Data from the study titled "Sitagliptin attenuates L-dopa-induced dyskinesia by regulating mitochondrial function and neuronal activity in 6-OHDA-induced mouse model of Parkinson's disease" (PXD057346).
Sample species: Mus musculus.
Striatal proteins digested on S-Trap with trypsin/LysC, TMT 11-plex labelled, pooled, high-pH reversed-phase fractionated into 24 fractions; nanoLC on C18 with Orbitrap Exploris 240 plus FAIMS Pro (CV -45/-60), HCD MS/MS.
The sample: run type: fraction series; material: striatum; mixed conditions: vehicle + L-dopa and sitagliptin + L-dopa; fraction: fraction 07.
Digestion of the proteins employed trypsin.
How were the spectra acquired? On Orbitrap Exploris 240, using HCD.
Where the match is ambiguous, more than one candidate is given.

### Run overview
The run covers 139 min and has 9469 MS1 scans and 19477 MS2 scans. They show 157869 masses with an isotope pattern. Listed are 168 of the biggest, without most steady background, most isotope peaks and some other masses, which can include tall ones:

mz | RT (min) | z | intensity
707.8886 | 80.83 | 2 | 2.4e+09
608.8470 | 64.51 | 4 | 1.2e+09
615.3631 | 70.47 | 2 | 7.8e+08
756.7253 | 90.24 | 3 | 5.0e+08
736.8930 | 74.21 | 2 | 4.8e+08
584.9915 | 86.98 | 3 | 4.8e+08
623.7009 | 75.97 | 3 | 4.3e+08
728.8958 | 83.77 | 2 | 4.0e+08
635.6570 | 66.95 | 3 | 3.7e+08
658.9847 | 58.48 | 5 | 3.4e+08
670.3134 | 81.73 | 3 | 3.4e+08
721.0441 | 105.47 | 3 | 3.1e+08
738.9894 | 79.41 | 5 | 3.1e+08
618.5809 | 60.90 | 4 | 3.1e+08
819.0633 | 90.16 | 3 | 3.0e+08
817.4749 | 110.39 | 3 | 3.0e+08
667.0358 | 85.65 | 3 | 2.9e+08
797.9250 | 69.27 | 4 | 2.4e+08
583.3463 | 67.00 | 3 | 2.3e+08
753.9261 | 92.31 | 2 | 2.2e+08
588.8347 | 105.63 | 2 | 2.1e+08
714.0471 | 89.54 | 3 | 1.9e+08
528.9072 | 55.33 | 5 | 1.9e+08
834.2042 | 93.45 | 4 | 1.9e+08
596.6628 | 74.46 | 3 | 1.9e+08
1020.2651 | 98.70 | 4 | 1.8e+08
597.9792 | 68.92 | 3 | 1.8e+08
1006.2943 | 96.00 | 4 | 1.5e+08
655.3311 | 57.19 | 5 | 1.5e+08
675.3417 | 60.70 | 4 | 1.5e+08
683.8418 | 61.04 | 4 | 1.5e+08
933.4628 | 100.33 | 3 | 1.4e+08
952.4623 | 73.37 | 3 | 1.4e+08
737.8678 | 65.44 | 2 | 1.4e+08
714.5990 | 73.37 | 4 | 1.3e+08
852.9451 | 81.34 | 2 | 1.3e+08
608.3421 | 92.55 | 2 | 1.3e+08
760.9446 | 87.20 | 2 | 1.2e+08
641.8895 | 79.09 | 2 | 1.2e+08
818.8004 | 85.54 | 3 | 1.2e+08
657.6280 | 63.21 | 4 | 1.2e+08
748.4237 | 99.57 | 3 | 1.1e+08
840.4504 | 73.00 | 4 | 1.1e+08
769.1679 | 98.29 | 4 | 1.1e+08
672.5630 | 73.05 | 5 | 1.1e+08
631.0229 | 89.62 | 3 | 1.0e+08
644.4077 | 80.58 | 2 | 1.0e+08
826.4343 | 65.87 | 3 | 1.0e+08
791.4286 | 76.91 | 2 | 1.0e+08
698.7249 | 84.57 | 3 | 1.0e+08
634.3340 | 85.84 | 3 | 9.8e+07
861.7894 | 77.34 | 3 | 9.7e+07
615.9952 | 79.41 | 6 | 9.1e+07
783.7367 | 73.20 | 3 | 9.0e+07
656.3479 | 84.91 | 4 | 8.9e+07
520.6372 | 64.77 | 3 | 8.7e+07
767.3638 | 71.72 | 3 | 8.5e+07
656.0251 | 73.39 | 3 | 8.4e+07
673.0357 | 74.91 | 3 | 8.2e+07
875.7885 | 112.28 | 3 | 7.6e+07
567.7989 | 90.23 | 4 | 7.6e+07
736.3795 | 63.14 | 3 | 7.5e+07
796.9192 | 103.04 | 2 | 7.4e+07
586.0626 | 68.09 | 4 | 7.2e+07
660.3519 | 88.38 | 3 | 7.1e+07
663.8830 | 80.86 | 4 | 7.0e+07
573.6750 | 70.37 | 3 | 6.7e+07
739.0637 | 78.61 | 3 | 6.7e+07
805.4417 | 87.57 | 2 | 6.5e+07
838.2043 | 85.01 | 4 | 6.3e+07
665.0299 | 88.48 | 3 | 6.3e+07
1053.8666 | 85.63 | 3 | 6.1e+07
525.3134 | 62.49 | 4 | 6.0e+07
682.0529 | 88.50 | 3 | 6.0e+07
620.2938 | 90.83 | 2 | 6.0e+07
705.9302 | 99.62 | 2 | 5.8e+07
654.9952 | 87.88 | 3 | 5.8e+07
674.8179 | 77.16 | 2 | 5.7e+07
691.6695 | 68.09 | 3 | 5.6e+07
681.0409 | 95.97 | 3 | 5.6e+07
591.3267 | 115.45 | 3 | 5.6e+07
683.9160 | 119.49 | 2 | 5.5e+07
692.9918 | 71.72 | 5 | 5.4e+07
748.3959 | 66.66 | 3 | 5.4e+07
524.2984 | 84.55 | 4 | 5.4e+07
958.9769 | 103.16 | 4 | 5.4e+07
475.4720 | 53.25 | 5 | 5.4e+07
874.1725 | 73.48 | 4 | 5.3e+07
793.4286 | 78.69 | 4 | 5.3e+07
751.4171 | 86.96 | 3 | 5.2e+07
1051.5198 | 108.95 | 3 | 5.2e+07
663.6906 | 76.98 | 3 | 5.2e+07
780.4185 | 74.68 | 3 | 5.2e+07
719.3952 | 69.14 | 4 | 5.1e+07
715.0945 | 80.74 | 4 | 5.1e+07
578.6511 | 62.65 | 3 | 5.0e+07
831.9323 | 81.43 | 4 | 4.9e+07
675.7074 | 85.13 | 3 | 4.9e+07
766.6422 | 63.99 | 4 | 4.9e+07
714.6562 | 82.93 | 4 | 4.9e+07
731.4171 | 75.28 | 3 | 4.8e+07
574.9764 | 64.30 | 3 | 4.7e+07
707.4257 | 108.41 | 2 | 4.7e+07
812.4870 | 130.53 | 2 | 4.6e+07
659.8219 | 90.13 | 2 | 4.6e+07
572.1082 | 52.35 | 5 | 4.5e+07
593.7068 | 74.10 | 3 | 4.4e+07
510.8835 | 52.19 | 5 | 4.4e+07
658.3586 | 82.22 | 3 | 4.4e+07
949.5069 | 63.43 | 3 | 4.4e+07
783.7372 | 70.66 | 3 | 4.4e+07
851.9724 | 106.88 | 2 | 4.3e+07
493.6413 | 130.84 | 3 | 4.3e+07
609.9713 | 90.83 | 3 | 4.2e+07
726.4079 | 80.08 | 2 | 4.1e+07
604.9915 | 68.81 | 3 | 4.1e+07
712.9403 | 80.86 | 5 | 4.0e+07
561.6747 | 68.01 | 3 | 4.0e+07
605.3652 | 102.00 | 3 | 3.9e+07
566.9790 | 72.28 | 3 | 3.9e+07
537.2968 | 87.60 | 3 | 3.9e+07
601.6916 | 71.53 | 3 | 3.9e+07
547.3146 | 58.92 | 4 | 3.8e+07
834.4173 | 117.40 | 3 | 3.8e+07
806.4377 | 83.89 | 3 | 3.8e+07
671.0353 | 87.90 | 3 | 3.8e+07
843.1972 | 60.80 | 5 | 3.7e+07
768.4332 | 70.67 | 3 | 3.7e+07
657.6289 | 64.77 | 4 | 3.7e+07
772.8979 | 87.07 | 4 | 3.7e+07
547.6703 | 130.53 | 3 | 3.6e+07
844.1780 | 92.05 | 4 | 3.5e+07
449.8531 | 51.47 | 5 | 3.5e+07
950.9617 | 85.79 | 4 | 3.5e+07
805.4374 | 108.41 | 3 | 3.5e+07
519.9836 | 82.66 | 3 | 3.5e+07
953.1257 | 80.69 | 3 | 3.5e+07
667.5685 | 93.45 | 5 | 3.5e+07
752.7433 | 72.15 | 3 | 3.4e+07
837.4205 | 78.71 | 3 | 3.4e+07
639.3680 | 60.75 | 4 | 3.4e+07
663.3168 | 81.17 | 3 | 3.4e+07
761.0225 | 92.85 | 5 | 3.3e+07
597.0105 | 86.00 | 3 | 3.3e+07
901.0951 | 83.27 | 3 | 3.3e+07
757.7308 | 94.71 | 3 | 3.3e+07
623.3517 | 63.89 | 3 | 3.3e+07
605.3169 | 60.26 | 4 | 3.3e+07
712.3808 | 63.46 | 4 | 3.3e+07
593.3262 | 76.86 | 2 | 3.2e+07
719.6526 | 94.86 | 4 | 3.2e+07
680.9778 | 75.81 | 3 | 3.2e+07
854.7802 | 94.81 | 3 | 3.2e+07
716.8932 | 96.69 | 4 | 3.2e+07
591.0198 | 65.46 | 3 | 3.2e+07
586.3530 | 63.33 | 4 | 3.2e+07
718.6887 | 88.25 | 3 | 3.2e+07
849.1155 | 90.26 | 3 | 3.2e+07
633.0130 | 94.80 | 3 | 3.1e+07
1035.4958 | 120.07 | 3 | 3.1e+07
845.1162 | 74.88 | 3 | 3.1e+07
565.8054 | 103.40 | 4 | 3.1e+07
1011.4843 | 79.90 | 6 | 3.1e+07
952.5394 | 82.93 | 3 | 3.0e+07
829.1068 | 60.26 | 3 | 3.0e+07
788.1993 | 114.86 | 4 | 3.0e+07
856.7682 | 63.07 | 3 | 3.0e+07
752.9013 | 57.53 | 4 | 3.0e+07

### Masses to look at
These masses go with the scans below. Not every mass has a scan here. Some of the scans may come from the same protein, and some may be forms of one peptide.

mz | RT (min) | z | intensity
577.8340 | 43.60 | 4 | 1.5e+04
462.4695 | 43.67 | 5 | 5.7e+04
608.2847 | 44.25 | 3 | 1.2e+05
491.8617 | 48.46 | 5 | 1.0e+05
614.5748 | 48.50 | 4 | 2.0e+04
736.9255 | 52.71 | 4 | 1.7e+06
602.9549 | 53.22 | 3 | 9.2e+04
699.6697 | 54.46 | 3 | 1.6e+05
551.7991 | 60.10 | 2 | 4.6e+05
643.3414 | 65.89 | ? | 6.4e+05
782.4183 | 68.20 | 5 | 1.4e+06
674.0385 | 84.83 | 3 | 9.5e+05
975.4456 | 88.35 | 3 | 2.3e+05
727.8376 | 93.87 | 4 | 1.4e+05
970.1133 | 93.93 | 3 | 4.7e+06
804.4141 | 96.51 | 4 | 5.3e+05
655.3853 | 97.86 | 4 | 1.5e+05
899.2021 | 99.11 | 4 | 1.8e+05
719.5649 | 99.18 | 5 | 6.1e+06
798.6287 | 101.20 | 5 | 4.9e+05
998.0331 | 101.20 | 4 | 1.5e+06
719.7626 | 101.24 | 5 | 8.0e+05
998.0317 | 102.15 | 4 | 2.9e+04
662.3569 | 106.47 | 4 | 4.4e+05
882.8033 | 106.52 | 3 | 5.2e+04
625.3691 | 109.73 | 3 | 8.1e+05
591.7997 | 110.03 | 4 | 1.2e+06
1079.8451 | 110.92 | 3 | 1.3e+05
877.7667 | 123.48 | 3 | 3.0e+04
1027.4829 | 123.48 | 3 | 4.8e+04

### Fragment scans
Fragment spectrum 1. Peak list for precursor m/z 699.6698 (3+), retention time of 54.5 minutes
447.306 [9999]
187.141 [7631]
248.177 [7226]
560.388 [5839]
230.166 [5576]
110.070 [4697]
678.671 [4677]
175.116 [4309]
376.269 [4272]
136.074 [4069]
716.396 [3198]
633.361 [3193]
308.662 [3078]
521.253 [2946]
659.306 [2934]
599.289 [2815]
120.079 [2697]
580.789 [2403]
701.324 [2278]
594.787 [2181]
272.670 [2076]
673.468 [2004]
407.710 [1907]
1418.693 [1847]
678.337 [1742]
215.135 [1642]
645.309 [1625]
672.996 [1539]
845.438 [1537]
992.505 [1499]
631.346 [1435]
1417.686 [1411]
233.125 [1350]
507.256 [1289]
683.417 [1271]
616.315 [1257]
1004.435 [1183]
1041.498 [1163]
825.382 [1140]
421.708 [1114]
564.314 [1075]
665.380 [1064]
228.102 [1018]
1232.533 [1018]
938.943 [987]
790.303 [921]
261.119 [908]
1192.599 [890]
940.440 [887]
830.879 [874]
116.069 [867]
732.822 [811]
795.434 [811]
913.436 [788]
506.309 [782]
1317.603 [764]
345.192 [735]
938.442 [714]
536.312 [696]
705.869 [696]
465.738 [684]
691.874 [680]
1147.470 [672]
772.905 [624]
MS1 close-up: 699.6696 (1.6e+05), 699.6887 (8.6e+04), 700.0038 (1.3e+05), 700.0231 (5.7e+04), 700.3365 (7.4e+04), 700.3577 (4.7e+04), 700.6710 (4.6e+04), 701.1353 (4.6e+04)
Potential peptides:
1) (tmt)-DRDPEAQFEM(ox)PYVVR	secure, 99%
Source protein: Protein arginine N-methyltransferase 5 (Prmt5, Q8CIG8)
Peak annotations:
120.079	imm F
136.074	imm Y
175.116	y1+
230.166	intact tag
308.662	b3++
345.192	b1+
421.708	b5++
521.253	b7++
536.312	y4+
594.787	b8++
599.289	b3-NH3+
616.315	b3+
633.361	y5+
659.306	b9++
678.337	precursor-CH4SO+++
716.396	y6-CH4SO+
732.822	b10++
825.382	b5-NH3+
845.438	y7-CH4SO+
913.436	b6+
992.505	y8-CH4SO+
1041.498	b7+
1317.603	b9+
1417.686	y12-CH4SO+
1418.693	y12-CH4SO+ M+1

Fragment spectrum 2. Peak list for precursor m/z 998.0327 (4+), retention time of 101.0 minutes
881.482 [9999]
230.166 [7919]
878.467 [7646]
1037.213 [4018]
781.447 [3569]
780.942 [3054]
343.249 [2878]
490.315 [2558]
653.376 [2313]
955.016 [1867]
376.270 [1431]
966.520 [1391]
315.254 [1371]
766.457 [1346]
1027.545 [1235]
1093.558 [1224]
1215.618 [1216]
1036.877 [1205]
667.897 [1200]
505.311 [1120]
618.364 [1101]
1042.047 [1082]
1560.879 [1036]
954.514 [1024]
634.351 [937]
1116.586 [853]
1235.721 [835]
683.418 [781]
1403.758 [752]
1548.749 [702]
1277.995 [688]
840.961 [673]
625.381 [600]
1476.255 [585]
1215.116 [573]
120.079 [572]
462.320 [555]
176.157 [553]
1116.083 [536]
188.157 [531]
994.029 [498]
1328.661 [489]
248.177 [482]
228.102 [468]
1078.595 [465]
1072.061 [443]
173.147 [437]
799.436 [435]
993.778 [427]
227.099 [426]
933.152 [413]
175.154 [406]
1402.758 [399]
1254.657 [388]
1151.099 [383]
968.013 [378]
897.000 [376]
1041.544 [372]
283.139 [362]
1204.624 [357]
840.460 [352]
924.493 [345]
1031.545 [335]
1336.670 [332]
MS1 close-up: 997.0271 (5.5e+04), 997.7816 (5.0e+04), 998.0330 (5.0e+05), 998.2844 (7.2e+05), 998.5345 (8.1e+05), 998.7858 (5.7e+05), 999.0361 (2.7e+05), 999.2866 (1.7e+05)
Potential peptides:
1) (tmt)-LFYLDPDTQK(tmt)LDFSSAEPEVK(tmt)PFEEK(tmt)	secure, 99%
Source protein: Dedicator of cytokinesis protein 9 (Dock9, Q8BIK4)
Peak annotations:
120.079	imm F
227.099	int EP
230.166	intact tag
315.254	a1+
343.249	b1+
376.270	y1+
462.320	a2+
490.315	b2+
505.311	y2+
618.364	y6++
625.381	a3+
634.351	y3+
653.376	b3+
667.897	y7++
683.418	int PEVK(tmt)
766.457	b4+
780.942	y9++
781.447	y9++ M+1
799.436	int PDTQK(tmt)
840.460	b10++
840.961	b10++ M+1
878.467	y5+
881.482	b5+
897.000	b11++
924.493	y12++
954.514	b12++
955.016	b12++ M+1
968.013	y13++
993.778	precursor-NH3++++
994.029	precursor-NH3++++ M+1
1036.877	y21+++
1037.213	y21+++ M+1
1041.544	y14++
1093.558	b7+
1215.116	b17++
1215.618	b17++ M+1
1235.721	y6+
1560.879	y9+

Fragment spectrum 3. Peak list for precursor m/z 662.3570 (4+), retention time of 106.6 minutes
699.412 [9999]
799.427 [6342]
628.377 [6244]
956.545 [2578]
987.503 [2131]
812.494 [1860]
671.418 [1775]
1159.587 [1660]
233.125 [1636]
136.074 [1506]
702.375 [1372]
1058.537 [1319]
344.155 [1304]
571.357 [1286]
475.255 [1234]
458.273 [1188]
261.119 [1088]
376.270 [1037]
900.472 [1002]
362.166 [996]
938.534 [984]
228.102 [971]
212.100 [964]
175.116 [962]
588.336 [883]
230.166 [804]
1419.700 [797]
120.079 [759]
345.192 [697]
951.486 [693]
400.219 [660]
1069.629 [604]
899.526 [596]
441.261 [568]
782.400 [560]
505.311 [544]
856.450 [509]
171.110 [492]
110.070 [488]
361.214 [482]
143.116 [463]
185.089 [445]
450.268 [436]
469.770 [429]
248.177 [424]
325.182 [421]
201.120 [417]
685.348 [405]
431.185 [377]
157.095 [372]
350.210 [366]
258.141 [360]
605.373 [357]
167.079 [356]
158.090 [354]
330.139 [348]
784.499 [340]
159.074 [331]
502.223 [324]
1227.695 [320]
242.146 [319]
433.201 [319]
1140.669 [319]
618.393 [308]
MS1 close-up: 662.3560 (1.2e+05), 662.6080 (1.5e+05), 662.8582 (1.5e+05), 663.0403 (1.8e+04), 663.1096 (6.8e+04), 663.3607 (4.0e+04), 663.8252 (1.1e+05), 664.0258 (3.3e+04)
Potential peptides:
1) (tmt)-DLLGAISGIASPYTASTPNINSVR	secure, 99%
Source protein: Dedicator of cytokinesis protein 9 (Dock9, Q8BIK4)
Peak annotations:
136.074	imm Y
143.116	int LG-CO
157.095	int SP-CO
158.090	y1-NH3+
159.074	int AS
167.079	int SP-H2O
171.110	int LG
175.116	y1+
185.089	int SP
201.120	int IS
212.100	int PN
230.166	intact tag
233.125	int PY-CO
242.146	int LGA
258.141	int ISG
261.119	int PY
325.182	int PNI
344.155	int PYT-H2O
345.192	b1+
361.214	y3+
362.166	int PYT
400.219	y7++
433.201	int PYTA
458.273	b2+
475.255	y4+
571.357	b3+
588.336	y5+
628.377	b4+
671.418	a5+
685.348	y6-NH3+
699.412	b5+
702.375	y6+
782.400	y7-NH3+
784.499	a6+
799.427	y7+
812.494	b6+
899.526	b7+
900.472	y8+
938.534	b8-H2O+
956.545	b8+
987.503	y9+
1058.537	y10+
1069.629	b9+
1140.669	b10+
1159.587	y11+
1227.695	b11+
1419.700	y13+

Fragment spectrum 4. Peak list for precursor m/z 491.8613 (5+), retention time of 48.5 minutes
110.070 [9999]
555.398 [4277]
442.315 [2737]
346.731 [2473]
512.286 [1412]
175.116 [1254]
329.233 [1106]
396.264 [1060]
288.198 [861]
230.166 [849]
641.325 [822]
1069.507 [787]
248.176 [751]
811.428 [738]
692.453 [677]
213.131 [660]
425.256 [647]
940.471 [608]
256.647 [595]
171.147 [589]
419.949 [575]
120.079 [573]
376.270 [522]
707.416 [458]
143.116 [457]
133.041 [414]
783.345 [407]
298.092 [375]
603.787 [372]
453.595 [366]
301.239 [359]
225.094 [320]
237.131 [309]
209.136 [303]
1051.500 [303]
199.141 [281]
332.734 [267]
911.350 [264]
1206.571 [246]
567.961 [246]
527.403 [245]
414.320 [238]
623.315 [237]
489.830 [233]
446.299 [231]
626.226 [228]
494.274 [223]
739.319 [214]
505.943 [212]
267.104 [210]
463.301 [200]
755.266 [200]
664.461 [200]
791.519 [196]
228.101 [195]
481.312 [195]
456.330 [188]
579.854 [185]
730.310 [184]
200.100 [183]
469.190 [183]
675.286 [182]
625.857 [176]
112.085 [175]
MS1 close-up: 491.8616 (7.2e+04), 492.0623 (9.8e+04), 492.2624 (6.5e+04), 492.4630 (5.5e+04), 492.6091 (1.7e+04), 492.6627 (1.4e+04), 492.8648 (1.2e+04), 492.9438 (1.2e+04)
Potential peptides:
1) (tmt)-VIIHVVAQC(cam)HEEGLESHLR	secure, 99%
Source protein: Dedicator of cytokinesis protein 9 (Dock9, Q8BIK4)
Peak annotations:
110.070	imm H
112.085	imm R-NH3
133.041	imm C(cam)
171.147	int VV-CO
175.116	y1+
199.141	int VV
200.100	int AQ
209.136	int HV-CO
213.131	y3++
225.094	int SH
230.166	intact tag
237.131	int HV
256.647	y4++
267.104	int HE
288.198	y2+
298.092	int C(cam)H
301.239	a1+
329.233	b1+
346.731	b4++
396.264	b5++
414.320	a2+
425.256	y3+
442.315	b2+
481.312	b7++
494.274	y4-H2O+
505.943	b11+++
512.286	y4+
527.403	a3+
555.398	b3+
567.961	b13+++
603.787	y10++
623.315	y5-H2O+
641.325	y5+
664.461	a4+
675.286	y11-NH3++
692.453	b4+
739.319	y12-NH3++
783.345	y13++
791.519	b5+
811.428	y7+
940.471	y8+
1051.500	y9-H2O+
1069.507	y9+
1206.571	y10+

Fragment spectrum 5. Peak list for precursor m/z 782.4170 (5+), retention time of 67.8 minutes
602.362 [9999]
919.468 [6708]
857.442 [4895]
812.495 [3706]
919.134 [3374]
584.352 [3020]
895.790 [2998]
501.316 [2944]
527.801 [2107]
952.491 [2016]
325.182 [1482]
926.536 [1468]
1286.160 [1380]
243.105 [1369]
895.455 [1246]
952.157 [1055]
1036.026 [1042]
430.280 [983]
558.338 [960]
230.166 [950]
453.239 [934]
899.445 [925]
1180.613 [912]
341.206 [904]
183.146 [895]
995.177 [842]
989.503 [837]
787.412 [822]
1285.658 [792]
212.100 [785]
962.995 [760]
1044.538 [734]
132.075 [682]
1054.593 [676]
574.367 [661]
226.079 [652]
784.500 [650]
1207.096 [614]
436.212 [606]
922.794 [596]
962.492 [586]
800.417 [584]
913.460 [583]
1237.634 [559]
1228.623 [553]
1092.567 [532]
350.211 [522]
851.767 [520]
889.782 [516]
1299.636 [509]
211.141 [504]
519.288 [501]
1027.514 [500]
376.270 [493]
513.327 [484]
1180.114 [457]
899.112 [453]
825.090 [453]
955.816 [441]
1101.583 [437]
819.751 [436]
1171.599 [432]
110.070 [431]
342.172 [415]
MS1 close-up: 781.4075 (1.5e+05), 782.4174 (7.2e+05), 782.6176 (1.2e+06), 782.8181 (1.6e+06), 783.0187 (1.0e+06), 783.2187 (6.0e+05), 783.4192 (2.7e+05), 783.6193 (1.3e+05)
Potential peptides:
1) (tmt)-TVATPLNQVANPNSAIFGGARPREEVVQK(tmt)EQE	probable, 90%
Source protein: Eukaryotic translation initiation factor 4H (Eif4h, Q9WUK2)
Peak annotations:
183.146	int PL-CO
211.141	int PL
212.100	int NP
230.166	intact tag
243.105	int NQ
325.182	int PLN
342.172	int NQV
430.280	b2+
453.239	int PLNQ
501.316	b3+
574.367	a4+
584.352	b4-H2O+
602.362	b4+
784.500	a6+
800.417	y11++
812.495	b6+
825.090	y20+++
857.442	y21+++
895.455	y22+++
895.790	y22+++ M+1
919.134	y23+++
919.468	y23+++ M+1
926.536	b7+
952.157	y24+++
952.491	y24+++ M+1
962.492	y15-NH3++
962.995	y15-NH3++ M+1
1036.026	y16-NH3++
1044.538	y16++
1054.593	b8+
1092.567	y17-NH3++
1171.599	y19-NH3++
1180.114	y19++
1180.613	y19++ M+1
1228.623	y20-NH3++
1285.658	y21++
1286.160	y21++ M+1

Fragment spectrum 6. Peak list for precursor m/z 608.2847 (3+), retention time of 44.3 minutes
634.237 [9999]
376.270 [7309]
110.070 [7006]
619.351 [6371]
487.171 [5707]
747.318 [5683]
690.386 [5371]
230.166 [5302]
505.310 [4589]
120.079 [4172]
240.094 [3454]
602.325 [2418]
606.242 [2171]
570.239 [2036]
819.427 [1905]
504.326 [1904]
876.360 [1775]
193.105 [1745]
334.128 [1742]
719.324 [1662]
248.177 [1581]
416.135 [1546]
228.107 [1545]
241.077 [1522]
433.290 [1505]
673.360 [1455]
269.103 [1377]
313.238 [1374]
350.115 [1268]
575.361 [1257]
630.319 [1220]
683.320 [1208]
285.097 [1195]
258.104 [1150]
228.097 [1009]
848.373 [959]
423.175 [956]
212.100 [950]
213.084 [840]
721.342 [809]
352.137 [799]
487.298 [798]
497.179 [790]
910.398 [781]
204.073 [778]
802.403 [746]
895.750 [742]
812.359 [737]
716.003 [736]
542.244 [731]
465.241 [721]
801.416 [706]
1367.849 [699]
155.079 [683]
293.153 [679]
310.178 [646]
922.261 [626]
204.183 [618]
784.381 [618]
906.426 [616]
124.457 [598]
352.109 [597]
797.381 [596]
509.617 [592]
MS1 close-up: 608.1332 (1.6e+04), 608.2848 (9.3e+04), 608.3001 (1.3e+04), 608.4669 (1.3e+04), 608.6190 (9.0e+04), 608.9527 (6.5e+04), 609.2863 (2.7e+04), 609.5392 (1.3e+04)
Potential peptides:
1) HMM(ox)AFIEQEANEK(tmt)	favoured, 65%
2) HM(ox)MAFIEQEANEK(tmt)	outside chance, 30%
Too few site-determining ions to place the modification firmly.
Source protein: V-type proton ATPase subunit E 1 (Atp6v1e1, P50518) (or a close relative)
Peak annotations for the first candidate:
110.070	imm H
120.079	imm F
230.166	intact tag
240.094	int EQ-H2O
258.104	int EQ
269.103	b2+
310.178	y3++
350.115	int MM(ox)A
352.137	b3-CH4SO+
376.270	y1+
416.135	b3+
423.175	b4-CH4SO+
465.241	y6-H2O++
487.171	b4+
487.298	y2-H2O+
497.179	int MM(ox)AF
505.310	y2+
570.239	b5-CH4SO+
602.325	y3-NH3+
606.242	a5+
619.351	y3+
634.237	b5+
673.360	y4-NH3+
683.320	b6-CH4SO+
690.386	y4+
719.324	a6+
747.318	b6+
801.416	y5-H2O+
802.403	y5-NH3+
812.359	b7-CH4SO+
819.427	y5+
876.360	b7+

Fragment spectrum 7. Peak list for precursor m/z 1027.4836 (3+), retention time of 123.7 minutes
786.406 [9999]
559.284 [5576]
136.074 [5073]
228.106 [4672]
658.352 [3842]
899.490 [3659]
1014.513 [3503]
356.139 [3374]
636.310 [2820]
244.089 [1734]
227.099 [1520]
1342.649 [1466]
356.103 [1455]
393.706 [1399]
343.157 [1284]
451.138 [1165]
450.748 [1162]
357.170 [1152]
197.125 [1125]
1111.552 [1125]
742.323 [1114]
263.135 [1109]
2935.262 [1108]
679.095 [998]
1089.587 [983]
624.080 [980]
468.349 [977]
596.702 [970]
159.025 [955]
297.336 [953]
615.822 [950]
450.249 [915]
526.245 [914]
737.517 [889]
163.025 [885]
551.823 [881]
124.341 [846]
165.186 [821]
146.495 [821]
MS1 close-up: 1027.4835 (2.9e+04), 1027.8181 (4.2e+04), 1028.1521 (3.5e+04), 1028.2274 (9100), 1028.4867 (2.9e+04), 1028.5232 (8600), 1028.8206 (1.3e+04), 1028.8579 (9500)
Potential peptides:
1) (tmt)-DVDVQIDQEAYLPEEIAGGVEIYNGD	uncertain, 60%
2) something else	uncertain, 40%
Source protein: V-type proton ATPase subunit E 1 (Atp6v1e1, P50518), if the peptide is right
Peak annotations:
136.074	imm Y
227.099	int PE
244.089	int DQ
343.157	int DVQ
356.139	int PEE
357.170	int QID
451.138	y4-NH3+
559.284	b3+
658.352	b4+
786.406	b5+
899.490	b6+
1014.513	b7+
1342.649	b10+

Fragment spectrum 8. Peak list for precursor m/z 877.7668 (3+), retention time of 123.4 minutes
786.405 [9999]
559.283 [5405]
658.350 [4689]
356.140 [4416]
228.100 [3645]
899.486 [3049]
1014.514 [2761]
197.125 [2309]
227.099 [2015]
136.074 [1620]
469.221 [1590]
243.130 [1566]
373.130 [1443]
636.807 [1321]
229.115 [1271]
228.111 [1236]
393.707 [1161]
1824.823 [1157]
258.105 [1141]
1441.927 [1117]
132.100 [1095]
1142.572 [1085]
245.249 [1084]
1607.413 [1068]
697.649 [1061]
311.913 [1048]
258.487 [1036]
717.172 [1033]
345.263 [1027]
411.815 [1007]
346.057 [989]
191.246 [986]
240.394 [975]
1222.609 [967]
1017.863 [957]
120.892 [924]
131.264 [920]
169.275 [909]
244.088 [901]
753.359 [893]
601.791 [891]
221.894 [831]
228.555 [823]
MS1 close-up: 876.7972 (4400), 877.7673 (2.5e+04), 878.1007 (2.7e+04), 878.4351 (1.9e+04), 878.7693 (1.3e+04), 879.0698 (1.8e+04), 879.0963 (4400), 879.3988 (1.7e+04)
Potential peptides:
1) (tmt)-DVDVQIDQEAYLPEEIAGGVEI	probable, 90%
Source protein: V-type proton ATPase subunit E 1 (Atp6v1e1, P50518)
Peak annotations:
132.100	y1+
136.074	imm Y
227.099	int PE
229.115	int ID
243.130	y2-H2O+
244.088	int DQ
258.105	int QE
356.140	int PEE
373.130	int DQE
469.221	int LPEE
559.283	b3+
658.350	b4+
786.405	b5+
899.486	b6+
1014.514	b7+
1142.572	b8+

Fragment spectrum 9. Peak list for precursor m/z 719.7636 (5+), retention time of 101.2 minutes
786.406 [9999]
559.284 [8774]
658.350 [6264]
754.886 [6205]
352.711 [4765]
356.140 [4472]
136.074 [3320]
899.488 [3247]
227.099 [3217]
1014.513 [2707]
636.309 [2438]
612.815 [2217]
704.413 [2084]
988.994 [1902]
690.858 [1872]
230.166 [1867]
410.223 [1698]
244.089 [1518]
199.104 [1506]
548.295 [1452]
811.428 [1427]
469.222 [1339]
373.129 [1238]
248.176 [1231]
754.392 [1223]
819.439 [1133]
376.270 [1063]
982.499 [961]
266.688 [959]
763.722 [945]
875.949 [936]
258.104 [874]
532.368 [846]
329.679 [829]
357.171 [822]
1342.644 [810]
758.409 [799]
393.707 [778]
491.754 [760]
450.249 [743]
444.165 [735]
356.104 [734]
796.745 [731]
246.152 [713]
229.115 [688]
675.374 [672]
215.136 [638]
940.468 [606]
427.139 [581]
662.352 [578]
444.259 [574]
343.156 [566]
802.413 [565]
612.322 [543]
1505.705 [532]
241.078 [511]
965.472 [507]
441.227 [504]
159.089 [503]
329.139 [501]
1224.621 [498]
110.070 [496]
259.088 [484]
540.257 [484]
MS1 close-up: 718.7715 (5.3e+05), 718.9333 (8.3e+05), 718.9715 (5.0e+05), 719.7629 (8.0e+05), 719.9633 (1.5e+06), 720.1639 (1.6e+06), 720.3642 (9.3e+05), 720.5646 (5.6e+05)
Relative to scan 8, the neutral mass is about 963.50 Da heavier. Recurring here: that scan's b3+, b4+, b5+, b6+ and b7+.
Potential peptides:
1) (tmt)-DVDVQIDQEAYLPEEIAGGVEIYN(deam)GDRK(tmt)	secure, 99%
Source protein: V-type proton ATPase subunit E 1 (Atp6v1e1, P50518)
Peak annotations:
136.074	imm Y
199.104	int PE-CO
227.099	int PE
229.115	int ID
230.166	intact tag
241.078	int EE-H2O
244.089	int DQ
258.104	int QE
259.088	int EE
266.688	y2++
329.139	int QEA
343.156	int DVQ
352.711	y4++
356.140	int PEE
357.171	int QID
373.129	int DQE
376.270	y1+
410.223	y5++
444.165	int DQEA
444.259	b2+
469.222	int LPEE
491.754	y6++
532.368	y2+
540.257	int PEEIA
548.295	y7++
559.284	b3+
612.815	y8++
658.350	b4+
662.352	y9++
690.858	y10++
704.413	y4+
754.886	y12++
758.409	a5+
786.406	b5+
802.413	y5-NH3+
811.428	y13++
819.439	y5+
875.949	y14++
899.488	b6+
940.468	y15++
965.472	y6-NH3+
982.499	y6+
988.994	y16++
1014.513	b7+
1224.621	y8+
1342.644	b10+
1505.705	b11+

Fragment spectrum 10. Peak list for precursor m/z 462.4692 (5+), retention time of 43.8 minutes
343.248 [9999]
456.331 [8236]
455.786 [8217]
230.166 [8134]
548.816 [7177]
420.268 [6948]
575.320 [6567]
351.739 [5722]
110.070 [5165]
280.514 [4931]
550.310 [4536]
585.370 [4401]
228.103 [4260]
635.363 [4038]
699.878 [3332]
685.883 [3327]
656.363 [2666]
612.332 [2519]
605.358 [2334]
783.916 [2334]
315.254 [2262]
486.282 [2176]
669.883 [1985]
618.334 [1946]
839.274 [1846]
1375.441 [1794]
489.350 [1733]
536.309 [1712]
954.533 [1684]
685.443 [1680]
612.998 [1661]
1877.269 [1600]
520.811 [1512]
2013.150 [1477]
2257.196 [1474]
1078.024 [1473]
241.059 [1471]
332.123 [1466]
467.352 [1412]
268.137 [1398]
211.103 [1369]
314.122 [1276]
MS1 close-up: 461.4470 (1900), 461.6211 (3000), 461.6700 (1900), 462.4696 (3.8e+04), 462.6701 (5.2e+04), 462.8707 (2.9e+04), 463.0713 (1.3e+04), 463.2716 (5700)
Potential peptides:
1) (tmt)-LLETERQLGEAHGRLK(tmt)	secure, 99%
Source protein: Early endosome antigen 1 (Eea1, Q8BL66)
Peak annotations:
110.070	imm H
230.166	intact tag
280.514	y5+++
315.254	a1+
343.248	b1+
351.739	y4++
420.268	y5++
455.786	y6++
456.331	b2+
486.282	b6++
489.350	y2+
548.816	y8++
550.310	b7++
575.320	y13+++
585.370	b3+
605.358	y9++
618.334	y14+++
635.363	b9++
685.443	y4-NH3+
699.878	b10++
954.533	b6-NH3+

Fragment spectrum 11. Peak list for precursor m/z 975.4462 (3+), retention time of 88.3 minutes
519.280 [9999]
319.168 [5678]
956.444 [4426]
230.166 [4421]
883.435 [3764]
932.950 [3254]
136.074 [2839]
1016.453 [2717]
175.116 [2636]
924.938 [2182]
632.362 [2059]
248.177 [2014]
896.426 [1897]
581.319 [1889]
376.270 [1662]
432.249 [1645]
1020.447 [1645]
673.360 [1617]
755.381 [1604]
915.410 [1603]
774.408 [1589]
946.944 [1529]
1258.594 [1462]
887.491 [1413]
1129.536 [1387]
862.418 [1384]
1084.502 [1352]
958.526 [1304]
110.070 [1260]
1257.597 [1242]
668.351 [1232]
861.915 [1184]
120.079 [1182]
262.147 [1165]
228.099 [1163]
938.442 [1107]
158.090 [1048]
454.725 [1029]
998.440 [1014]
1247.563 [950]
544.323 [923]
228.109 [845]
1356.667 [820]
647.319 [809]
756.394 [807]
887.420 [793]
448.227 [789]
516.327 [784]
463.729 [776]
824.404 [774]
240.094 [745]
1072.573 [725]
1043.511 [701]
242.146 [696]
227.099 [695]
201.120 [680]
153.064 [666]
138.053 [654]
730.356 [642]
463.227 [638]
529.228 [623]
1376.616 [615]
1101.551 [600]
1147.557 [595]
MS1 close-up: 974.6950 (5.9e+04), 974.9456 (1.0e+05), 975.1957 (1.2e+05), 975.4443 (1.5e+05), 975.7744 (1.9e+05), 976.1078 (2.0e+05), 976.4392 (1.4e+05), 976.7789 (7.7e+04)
Potential peptides:
1) (tmt)-FGFSSC(cam)TLQVEQYQPEM(ox)AQC(cam)LR	secure, 99%
Source protein: Probable proton-coupled zinc antiporter SLC30A3 (Slc30a3, P97441)
Peak annotations:
120.079	imm F
136.074	imm Y
158.090	y1-NH3+
175.116	y1+
230.166	intact tag
448.227	y3+
581.319	b3+
647.319	y5+
668.351	b4+
730.356	y6-CH4SO+
755.381	b5+
887.420	a6+
915.410	b6+
956.444	y8-CH4SO+
998.440	b7-H2O+
1016.453	b7+
1020.447	y8+
1084.502	y9-CH4SO+
1101.551	a8+
1129.536	b8+
1247.563	y10-CH4SO+
1257.597	b9+
1258.594	b9+ M+1
1356.667	b10+

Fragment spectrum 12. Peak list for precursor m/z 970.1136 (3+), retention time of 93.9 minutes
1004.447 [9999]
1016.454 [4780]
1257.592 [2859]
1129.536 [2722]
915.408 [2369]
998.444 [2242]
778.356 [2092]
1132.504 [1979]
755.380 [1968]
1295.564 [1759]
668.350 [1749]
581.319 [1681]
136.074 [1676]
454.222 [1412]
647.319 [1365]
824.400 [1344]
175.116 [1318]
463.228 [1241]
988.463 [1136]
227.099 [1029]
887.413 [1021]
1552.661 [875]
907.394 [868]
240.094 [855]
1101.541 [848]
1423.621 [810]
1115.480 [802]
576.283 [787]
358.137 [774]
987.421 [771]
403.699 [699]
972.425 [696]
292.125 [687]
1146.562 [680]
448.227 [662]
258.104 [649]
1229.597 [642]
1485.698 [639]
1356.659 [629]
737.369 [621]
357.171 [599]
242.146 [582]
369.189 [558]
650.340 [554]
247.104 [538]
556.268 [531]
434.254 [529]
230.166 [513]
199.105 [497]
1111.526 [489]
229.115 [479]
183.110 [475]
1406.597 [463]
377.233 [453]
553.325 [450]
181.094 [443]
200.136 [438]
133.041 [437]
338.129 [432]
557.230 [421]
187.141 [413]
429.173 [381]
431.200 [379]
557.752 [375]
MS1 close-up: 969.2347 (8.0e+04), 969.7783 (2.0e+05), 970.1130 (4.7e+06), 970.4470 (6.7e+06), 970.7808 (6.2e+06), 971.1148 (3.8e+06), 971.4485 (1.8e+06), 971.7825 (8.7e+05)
Relative to scan 11, this peptide measures about 16.00 Da lighter. The peaks in common include scan 11's b6+, b7+, b8+, b9+, b10+, y1+, y3+ and y5+. Shifted by that mass: that scan's y8+ to 1004.447.
Potential peptides:
1) (tmt)-FGFSSC(cam)TLQVEQYQPEMAQC(cam)LR	secure, 99%
Source protein: Probable proton-coupled zinc antiporter SLC30A3 (Slc30a3, P97441)
Peak annotations:
133.041	imm C(cam)
136.074	imm Y
175.116	y1+
199.105	int PE-CO
227.099	int PE
229.115	int VE
230.166	intact tag
240.094	int EQ-H2O
242.146	int LQ
258.104	int EQ
292.125	int QY
357.171	int QVE
358.137	int PEM
377.233	b1+
429.173	int PEMA
431.200	y3-NH3+
434.254	b2+
448.227	y3+
553.325	a3+
557.230	int PEMAQ
557.752	y9-H2O++
576.283	y4+
581.319	b3+
647.319	y5+
650.340	b4-H2O+
668.350	b4+
737.369	b5-H2O+
755.380	b5+
778.356	y6+
887.413	a6+
907.394	y7+
915.408	b6+
987.421	y8-NH3+
988.463	y16-H2O++
998.444	b7-H2O+
1004.447	y8+
1016.454	b7+
1101.541	a8+
1111.526	b8-H2O+
1115.480	y9-NH3+
1129.536	b8+
1132.504	y9+
1229.597	a9+
1257.592	b9+
1295.564	y10+
1356.659	b10+
1406.597	y11-NH3+
1423.621	y11+
1485.698	b11+
1552.661	y12+

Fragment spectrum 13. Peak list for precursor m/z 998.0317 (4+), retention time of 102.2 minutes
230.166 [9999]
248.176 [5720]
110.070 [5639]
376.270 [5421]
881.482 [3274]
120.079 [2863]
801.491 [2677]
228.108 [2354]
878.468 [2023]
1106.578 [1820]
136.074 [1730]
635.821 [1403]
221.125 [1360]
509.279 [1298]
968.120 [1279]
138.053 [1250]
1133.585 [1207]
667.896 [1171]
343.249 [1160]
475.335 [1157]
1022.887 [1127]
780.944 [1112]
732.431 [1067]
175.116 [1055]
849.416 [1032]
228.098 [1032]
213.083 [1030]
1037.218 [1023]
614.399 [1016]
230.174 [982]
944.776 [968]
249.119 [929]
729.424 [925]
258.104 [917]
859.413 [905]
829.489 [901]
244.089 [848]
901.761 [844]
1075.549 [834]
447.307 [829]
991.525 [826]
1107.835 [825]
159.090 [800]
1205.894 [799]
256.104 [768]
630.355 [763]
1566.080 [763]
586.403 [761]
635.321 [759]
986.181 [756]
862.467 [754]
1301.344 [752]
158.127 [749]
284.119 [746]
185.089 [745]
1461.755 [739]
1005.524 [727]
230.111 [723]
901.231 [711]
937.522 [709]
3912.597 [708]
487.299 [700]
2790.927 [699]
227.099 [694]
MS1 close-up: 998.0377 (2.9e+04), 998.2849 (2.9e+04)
Same precursor as scan 2. Recurring here: scan 2's b1+, b5+, y1+, y5+, y7++ and y9++.
Potential peptides:
1) (tmt)-LFYLDPDTQK(tmt)LDFSSAEPEVK(tmt)PFEEK(tmt)	probable, 90%
Source protein: Dedicator of cytokinesis protein 9 (Dock9, Q8BIK4)
Peak annotations:
120.079	imm F
136.074	imm Y
230.166	intact tag
343.249	b1+
376.270	y1+
487.299	y2-H2O+
667.896	y7++
780.944	y9++
878.468	y5+
881.482	b5+
1075.549	b7-H2O+

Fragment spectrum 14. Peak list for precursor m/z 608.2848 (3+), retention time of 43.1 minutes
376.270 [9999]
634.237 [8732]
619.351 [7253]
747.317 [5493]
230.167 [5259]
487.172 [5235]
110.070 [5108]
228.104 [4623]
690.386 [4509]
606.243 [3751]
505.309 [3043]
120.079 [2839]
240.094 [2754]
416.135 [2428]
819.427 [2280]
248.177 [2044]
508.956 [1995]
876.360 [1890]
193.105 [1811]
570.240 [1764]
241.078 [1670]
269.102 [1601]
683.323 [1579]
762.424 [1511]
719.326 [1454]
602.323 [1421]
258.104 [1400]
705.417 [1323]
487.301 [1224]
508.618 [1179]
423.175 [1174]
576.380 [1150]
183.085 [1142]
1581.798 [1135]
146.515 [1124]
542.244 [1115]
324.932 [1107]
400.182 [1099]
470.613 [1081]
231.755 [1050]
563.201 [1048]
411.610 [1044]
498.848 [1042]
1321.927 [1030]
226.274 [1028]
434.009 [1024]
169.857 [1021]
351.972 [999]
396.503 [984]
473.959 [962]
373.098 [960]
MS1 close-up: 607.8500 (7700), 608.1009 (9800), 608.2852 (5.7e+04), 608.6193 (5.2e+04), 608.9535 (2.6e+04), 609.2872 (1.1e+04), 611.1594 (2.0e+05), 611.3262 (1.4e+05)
Potential peptides:
1) HMM(ox)AFIEQEANEK(tmt)	probable, 95%
Source protein: V-type proton ATPase subunit E 1 (Atp6v1e1, P50518) (or a close relative)
Peak annotations:
110.070	imm H
120.079	imm F
230.167	intact tag
240.094	int EQ-H2O
258.104	int EQ
269.102	b2+
376.270	y1+
416.135	b3+
423.175	b4-CH4SO+
487.172	b4+
487.301	y2-H2O+
505.309	y2+
570.240	b5-CH4SO+
602.323	y3-NH3+
606.243	a5+
619.351	y3+
634.237	b5+
683.323	b6-CH4SO+
690.386	y4+
719.326	a6+
747.317	b6+
819.427	y5+
876.360	b7+

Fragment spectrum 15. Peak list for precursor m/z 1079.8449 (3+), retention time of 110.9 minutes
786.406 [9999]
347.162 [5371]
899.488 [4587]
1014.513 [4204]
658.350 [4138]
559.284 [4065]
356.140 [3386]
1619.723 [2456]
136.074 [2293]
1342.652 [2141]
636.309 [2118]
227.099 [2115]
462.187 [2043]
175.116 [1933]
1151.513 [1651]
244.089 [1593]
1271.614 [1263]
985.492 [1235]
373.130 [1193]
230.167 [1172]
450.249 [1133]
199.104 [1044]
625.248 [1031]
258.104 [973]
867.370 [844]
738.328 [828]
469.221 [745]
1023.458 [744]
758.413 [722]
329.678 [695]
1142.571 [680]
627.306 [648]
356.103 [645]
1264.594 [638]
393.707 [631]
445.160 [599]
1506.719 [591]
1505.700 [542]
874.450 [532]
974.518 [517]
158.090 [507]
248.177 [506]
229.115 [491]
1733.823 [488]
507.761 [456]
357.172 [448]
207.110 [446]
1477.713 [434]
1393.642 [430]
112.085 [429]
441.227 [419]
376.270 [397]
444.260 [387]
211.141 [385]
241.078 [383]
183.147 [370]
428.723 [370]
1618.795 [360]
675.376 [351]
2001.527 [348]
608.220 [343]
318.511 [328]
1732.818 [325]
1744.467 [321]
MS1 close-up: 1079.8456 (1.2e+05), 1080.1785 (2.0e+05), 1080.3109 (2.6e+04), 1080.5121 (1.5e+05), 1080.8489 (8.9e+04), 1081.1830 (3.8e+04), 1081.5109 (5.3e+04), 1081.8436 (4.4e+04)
Against scan 9, the neutral mass is about 357.27 Da lighter. Shared peaks include that scan's b2+, b3+, b4+, b5+, b6+, b7+, b10+ and b11+. Shifted by that mass: that scan's y8+ to 867.370 (y7+ here).
Potential peptides:
1) (tmt)-DVDVQIDQEAYLPEEIAGGVEIYN(deam)GDR	secure, 99%
Source protein: V-type proton ATPase subunit E 1 (Atp6v1e1, P50518)
Peak annotations:
112.085	imm R-NH3
136.074	imm Y
158.090	y1-NH3+
175.116	y1+
183.147	int LP-CO
199.104	int PE-CO
211.141	int LP
227.099	int PE
229.115	int ID
230.167	intact tag
244.089	int DQ
258.104	int QE
347.162	y3+
356.140	int PEE
357.172	int QID
373.130	int DQE
444.260	b2+
445.160	y4-NH3+
462.187	y4+
469.221	int LPEE
559.284	b3+
608.220	y5-NH3+
625.248	y5+
658.350	b4+
738.328	y6+
758.413	a5+
786.406	b5+
867.370	y7+
899.488	b6+
1014.513	b7+
1023.458	y9+
1142.571	b8+
1151.513	y11+
1264.594	y12+
1271.614	b9+
1342.652	b10+
1393.642	y13+
1477.713	a11+
1505.700	b11+
1618.795	b12+
1619.723	y15+
1732.818	y16+
1733.823	y16+ M+1

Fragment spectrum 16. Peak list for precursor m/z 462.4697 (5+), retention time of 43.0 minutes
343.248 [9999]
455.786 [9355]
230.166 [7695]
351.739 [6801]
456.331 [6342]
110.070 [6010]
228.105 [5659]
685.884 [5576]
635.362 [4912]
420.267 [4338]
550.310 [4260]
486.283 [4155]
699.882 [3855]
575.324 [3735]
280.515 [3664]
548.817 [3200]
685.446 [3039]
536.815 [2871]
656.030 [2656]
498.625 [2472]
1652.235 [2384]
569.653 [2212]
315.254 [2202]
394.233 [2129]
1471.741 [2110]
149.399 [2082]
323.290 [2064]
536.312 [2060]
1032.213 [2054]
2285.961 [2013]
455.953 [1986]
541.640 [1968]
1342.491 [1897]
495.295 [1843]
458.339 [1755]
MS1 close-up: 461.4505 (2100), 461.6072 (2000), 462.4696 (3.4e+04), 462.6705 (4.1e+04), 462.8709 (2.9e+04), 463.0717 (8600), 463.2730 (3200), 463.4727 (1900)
The same precursor as scan 10. Shared peaks include that scan's b9++, b10++, y4++, y5++, y5+++, y6++, y8++ and y13+++.
Potential peptides:
1) (tmt)-LLETERQLGEAHGRLK(tmt)	secure, 99%
Source protein: Early endosome antigen 1 (Eea1, Q8BL66)
Peak annotations:
110.070	imm H
230.166	intact tag
280.515	y5+++
315.254	a1+
343.248	b1+
351.739	y4++
420.267	y5++
455.786	y6++
456.331	b2+
486.283	b6++
498.625	y11+++
541.640	y12+++
548.817	y8++
550.310	b7++
575.324	y13+++
635.362	b9++
656.030	y15+++
685.446	y4-NH3+
699.882	b10++

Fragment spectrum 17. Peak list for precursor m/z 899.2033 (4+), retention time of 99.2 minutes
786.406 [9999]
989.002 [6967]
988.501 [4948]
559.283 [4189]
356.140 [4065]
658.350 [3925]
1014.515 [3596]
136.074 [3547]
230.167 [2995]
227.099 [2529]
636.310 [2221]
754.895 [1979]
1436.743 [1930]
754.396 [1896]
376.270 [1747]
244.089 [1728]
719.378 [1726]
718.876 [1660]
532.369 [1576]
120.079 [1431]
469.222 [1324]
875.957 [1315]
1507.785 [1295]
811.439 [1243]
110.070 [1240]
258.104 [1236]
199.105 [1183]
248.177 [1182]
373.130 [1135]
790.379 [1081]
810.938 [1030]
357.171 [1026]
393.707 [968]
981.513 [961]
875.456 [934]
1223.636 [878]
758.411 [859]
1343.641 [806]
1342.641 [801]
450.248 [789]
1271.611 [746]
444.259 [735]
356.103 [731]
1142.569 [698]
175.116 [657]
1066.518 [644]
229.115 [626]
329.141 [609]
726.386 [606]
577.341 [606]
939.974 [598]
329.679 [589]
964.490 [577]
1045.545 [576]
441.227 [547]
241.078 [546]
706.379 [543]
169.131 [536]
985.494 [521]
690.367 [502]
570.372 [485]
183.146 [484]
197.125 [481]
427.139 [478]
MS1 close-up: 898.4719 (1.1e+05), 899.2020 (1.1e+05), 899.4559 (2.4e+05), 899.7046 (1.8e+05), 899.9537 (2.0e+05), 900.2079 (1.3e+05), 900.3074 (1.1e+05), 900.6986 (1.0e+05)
Relative to scan 9, the neutral mass is about 1.00 Da lighter. The peaks in common include that scan's b2+, b3+, b4+, b5+, b7+, b10+, y1+ and y2+. Shifted by that mass, divided by the ion's charge: that scan's y6+ to 981.513, y8+ to 1223.636, y10++ to 690.367, y12++ to 754.396, y13++ to 810.938.
Potential peptides:
1) (tmt)-DVDVQIDQEAYLPEEIAGGVEIYNGDRK(tmt)	secure, 99%
Source protein: V-type proton ATPase subunit E 1 (Atp6v1e1, P50518)
Peak annotations:
136.074	imm Y
199.105	int PE-CO
227.099	int PE
229.115	int ID
230.167	intact tag
244.089	int DQ
258.104	int QE
329.141	int QEA
356.140	int PEE
357.171	int QID
373.130	int DQE
376.270	y1+
444.259	b2+
469.222	int LPEE
532.369	y2+
559.283	b3+
658.350	b4+
690.367	y10++
718.876	y11++
719.378	y11++ M+1
754.396	y12++
754.895	y12++ M+1
758.411	a5+
786.406	b5+
810.938	y13++
811.439	y13++ M+1
875.456	y14++
875.957	y14++ M+1
939.974	y15++
964.490	y6-NH3+
981.513	y6+
988.501	y16++
989.002	y16++ M+1
1014.515	b7+
1142.569	b8+
1223.636	y8+
1271.611	b9+
1342.641	b10+
1343.641	b10+ M+1
1436.743	y11+
1507.785	y12+

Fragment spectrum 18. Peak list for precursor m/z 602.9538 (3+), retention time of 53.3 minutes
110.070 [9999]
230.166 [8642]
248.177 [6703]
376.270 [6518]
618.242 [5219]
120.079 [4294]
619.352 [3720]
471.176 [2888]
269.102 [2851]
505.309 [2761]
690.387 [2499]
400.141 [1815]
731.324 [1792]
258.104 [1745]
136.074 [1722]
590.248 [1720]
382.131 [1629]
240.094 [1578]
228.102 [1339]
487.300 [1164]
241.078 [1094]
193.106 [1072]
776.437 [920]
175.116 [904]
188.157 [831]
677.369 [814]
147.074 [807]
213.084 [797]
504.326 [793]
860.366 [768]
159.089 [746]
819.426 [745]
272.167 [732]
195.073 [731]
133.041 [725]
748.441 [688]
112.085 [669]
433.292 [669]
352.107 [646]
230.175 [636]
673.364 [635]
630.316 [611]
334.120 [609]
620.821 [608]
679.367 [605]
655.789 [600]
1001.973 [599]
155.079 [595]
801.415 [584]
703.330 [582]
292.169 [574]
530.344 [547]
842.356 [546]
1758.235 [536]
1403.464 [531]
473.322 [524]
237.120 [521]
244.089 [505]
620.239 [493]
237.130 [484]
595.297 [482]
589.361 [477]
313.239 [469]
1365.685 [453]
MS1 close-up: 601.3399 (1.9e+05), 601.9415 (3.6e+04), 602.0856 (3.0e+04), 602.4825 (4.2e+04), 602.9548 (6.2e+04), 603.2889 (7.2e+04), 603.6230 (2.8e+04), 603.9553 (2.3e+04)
Against scan 14, this peptide measures about 15.99 Da lighter. Recurring here: scan 14's b2+, y1+, y2+, y3+, y4+ and y5+. Shifted by that mass: that scan's b3+ to 400.141, b4+ to 471.176, b5+ to 618.242, b6+ to 731.324, b7+ to 860.366.
Potential peptides:
1) HMMAFIEQEANEK(tmt)	secure, 99%
Source protein: V-type proton ATPase subunit E 1 (Atp6v1e1, P50518) (or a close relative)
Peak annotations:
110.070	imm H
120.079	imm F
230.166	intact tag
240.094	int EQ-H2O
244.089	int NE
258.104	int EQ
269.102	b2+
334.120	int MMA
376.270	y1+
382.131	b3-H2O+
400.141	b3+
471.176	b4+
487.300	y2-H2O+
505.309	y2+
590.248	a5+
618.242	b5+
619.352	y3+
673.364	y4-NH3+
690.387	y4+
703.330	a6+
731.324	b6+
801.415	y5-H2O+
819.426	y5+
842.356	b7-H2O+
860.366	b7+

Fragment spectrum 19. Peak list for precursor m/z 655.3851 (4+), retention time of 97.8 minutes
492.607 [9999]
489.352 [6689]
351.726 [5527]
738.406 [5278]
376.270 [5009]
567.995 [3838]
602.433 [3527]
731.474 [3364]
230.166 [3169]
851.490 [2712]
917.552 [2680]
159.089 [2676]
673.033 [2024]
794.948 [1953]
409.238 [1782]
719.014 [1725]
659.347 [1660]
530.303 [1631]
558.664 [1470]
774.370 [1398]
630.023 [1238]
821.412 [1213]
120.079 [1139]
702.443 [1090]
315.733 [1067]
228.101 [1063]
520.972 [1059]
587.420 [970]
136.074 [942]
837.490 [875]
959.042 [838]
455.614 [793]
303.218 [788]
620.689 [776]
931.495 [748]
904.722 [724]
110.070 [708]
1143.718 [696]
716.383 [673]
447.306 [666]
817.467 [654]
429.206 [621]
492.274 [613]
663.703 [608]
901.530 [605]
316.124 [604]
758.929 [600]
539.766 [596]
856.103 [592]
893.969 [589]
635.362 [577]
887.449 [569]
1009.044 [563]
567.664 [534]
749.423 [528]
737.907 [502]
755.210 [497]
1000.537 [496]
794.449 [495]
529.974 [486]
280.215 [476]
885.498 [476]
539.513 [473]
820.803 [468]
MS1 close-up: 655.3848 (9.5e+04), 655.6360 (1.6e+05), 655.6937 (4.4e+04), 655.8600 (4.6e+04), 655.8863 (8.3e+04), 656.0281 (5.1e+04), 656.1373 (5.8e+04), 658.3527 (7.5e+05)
Potential peptides:
1) (tmt)-K(tmt)DAVETQVGFSWLPLLK(tmt)	probable, 90%
Source protein: Dedicator of cytokinesis protein 9 (Dock9, Q8BIK4)
Peak annotations:
120.079	imm F
159.089	imm W
230.166	intact tag
351.726	b2++
376.270	y1+
489.352	y2+
587.420	b1+
602.433	y3+
702.443	b2+
959.042	y15++
1000.537	b14-NH3++
1009.044	b14++

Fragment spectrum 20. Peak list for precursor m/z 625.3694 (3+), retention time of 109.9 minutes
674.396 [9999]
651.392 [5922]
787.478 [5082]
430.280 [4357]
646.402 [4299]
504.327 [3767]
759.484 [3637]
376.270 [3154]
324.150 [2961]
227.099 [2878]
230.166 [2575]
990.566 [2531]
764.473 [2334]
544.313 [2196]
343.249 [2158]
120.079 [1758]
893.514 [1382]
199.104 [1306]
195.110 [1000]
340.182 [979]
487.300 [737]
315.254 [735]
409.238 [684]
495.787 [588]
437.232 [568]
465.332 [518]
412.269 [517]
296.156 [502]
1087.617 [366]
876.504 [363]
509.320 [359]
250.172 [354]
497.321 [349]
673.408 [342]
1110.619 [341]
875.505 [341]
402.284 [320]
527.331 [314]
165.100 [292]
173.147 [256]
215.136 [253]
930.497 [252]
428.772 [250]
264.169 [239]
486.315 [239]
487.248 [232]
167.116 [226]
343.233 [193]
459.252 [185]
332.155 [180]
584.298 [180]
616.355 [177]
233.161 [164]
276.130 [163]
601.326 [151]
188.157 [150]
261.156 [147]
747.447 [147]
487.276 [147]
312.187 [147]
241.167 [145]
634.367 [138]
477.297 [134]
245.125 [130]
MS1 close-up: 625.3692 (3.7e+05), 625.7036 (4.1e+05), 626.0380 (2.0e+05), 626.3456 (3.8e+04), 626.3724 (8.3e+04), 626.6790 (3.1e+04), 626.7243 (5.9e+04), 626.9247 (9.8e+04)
Potential peptides:
1) (tmt)-LSPFLPPEIFQK(tmt)	secure, 99%
Source protein: VPS9 domain-containing protein 1 (Vps9d1, Q8C190)
Peak annotations:
120.079	imm F
167.116	int PP-CO
195.110	int PP
199.104	int PE-CO
227.099	int PE
230.166	intact tag
233.161	int FL-CO
245.125	int PF
261.156	int FL
276.130	int FQ
315.254	a1+
324.150	int PPE
332.155	int SPF
340.182	int PEI
343.249	b1+
376.270	y1+
402.284	a2+
412.269	b2-H2O+
430.280	b2+
437.232	int LPPE
486.315	y2-H2O+
487.248	int PEIF
487.276	y6-NH3++
487.300	y2-NH3+
495.787	y6++
504.327	y2+
509.320	b3-H2O+
527.331	b3+
544.313	y7++
584.298	int PPEIF
634.367	y3-NH3+
646.402	a4+
651.392	y3+
674.396	b4+
747.447	y4-NH3+
759.484	a5+
764.473	y4+
787.478	b5+
875.505	y5-H2O+
876.504	y5-H2O+ M+1
893.514	y5+
990.566	y6+
1087.617	y7+
1110.619	b8+

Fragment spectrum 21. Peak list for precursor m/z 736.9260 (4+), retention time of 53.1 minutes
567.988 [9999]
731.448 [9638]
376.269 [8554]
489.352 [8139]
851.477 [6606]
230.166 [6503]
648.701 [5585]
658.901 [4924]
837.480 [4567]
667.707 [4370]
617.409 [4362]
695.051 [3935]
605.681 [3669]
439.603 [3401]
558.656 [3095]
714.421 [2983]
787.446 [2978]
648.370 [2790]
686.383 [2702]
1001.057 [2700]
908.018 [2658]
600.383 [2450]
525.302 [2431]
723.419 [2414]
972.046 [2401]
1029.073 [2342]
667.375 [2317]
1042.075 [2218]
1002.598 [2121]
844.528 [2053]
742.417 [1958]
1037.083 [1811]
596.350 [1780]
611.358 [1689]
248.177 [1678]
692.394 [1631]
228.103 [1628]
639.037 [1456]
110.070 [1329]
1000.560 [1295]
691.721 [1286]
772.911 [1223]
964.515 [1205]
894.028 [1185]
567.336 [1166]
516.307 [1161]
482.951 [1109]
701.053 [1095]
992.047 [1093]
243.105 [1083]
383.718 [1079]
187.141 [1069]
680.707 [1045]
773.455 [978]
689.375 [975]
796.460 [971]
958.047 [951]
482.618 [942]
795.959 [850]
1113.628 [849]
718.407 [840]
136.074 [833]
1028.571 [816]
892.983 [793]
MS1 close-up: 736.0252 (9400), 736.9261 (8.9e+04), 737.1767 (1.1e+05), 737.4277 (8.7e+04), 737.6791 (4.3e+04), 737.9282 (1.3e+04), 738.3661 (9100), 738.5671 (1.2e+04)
Potential peptides:
1) (tmt)-QK(tmt)EK(tmt)DEQQLQGTINQLK(tmt)	secure, 99%
Source protein: Early endosome antigen 1 (Eea1, Q8BL66)
Peak annotations:
230.166	intact tag
243.105	int NQ
376.269	y1+
439.603	b5+++
482.618	b6+++
482.951	b6+++ M+1
489.352	y2+
525.302	b7+++
567.988	b8+++
600.383	y3-NH3+
605.681	b9+++
617.409	y3+
648.370	b10+++
648.701	b10+++ M+1
658.901	b5++
667.375	b11+++
667.707	b11+++ M+1
701.053	b12+++
714.421	y4-NH3+
723.419	b6++
731.448	y4+
787.446	b7++
851.477	b8++
908.018	b9++
972.046	b10++
992.047	b11-NH3++
1000.560	b11++
1001.057	b11++ M+1
1002.598	y7+
1042.075	b12-H2O++
1113.628	y8-NH3+

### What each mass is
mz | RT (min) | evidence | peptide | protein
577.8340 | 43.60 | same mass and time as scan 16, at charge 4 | (tmt)-LLETERQLGEAHGRLK(tmt) | Eea1
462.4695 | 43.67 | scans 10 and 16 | (tmt)-LLETERQLGEAHGRLK(tmt) | Eea1
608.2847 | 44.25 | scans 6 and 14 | HMM(ox)AFIEQEANEK(tmt) | Atp6v1e1 (or a close relative)
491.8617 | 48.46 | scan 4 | (tmt)-VIIHVVAQC(cam)HEEGLESHLR | Dock9
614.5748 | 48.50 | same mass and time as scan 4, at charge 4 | (tmt)-VIIHVVAQC(cam)HEEGLESHLR | Dock9
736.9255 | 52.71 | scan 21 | (tmt)-QK(tmt)EK(tmt)DEQQLQGTINQLK(tmt) | Eea1
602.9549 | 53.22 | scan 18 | HMMAFIEQEANEK(tmt) | Atp6v1e1 (or a close relative)
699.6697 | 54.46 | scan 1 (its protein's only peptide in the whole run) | (tmt)-DRDPEAQFEM(ox)PYVVR | Prmt5 (rests on one peptide)
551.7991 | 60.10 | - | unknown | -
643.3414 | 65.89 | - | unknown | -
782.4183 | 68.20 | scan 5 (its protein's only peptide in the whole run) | (tmt)-TVATPLNQVANPNSAIFGGARPREEVVQK(tmt)EQE | Eif4h (rests on one peptide)
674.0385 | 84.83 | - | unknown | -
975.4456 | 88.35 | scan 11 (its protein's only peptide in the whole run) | (tmt)-FGFSSC(cam)TLQVEQYQPEM(ox)AQC(cam)LR | Slc30a3 (rests on one peptide)
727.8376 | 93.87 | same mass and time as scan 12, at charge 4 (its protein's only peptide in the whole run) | (tmt)-FGFSSC(cam)TLQVEQYQPEMAQC(cam)LR | Slc30a3 (rests on one peptide)
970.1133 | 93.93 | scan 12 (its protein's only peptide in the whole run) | (tmt)-FGFSSC(cam)TLQVEQYQPEMAQC(cam)LR | Slc30a3 (rests on one peptide)
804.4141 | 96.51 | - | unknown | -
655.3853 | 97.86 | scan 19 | (tmt)-K(tmt)DAVETQVGFSWLPLLK(tmt) | Dock9
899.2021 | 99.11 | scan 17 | (tmt)-DVDVQIDQEAYLPEEIAGGVEIYNGDRK(tmt) | Atp6v1e1
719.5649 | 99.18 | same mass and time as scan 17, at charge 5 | (tmt)-DVDVQIDQEAYLPEEIAGGVEIYNGDRK(tmt) | Atp6v1e1
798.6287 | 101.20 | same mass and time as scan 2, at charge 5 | (tmt)-LFYLDPDTQK(tmt)LDFSSAEPEVK(tmt)PFEEK(tmt) | Dock9
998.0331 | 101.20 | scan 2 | (tmt)-LFYLDPDTQK(tmt)LDFSSAEPEVK(tmt)PFEEK(tmt) | Dock9
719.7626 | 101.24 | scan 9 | (tmt)-DVDVQIDQEAYLPEEIAGGVEIYN(deam)GDRK(tmt) | Atp6v1e1
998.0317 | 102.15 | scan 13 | (tmt)-LFYLDPDTQK(tmt)LDFSSAEPEVK(tmt)PFEEK(tmt) | Dock9
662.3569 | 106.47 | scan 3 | (tmt)-DLLGAISGIASPYTASTPNINSVR | Dock9
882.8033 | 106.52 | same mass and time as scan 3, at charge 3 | (tmt)-DLLGAISGIASPYTASTPNINSVR | Dock9
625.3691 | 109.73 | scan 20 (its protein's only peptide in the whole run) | (tmt)-LSPFLPPEIFQK(tmt) | Vps9d1 (rests on one peptide)
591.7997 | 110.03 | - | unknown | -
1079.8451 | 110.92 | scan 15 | (tmt)-DVDVQIDQEAYLPEEIAGGVEIYN(deam)GDR | Atp6v1e1
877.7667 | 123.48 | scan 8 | (tmt)-DVDVQIDQEAYLPEEIAGGVEI | Atp6v1e1
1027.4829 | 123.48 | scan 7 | (tmt)-DVDVQIDQEAYLPEEIAGGVEIYNGD (uncertain) | Atp6v1e1, if the peptide is right

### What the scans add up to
- Scans 2, 3, 4, 13 and 19: 4 peptides of Dedicator of cytokinesis protein 9 (Dock9, Q8BIK4). These scans cover residues 349-374, 757-773, 903-921 and 1234-1257 of its 2055 residues.
- Scans 6, 8, 9, 14, 15, 17 and 18: 4 peptides of V-type proton ATPase subunit E 1 (Atp6v1e1, P50518). These scans cover residues 14-26 and 162-189 of its 226 residues. 1 of the peptides could also come from a close relative. Scan 7 may belong here too.
- Scans 10, 16 and 21: 2 peptides of Early endosome antigen 1 (Eea1, Q8BL66). These scans cover residues 423-438 and 949-965 of its 1411 residues.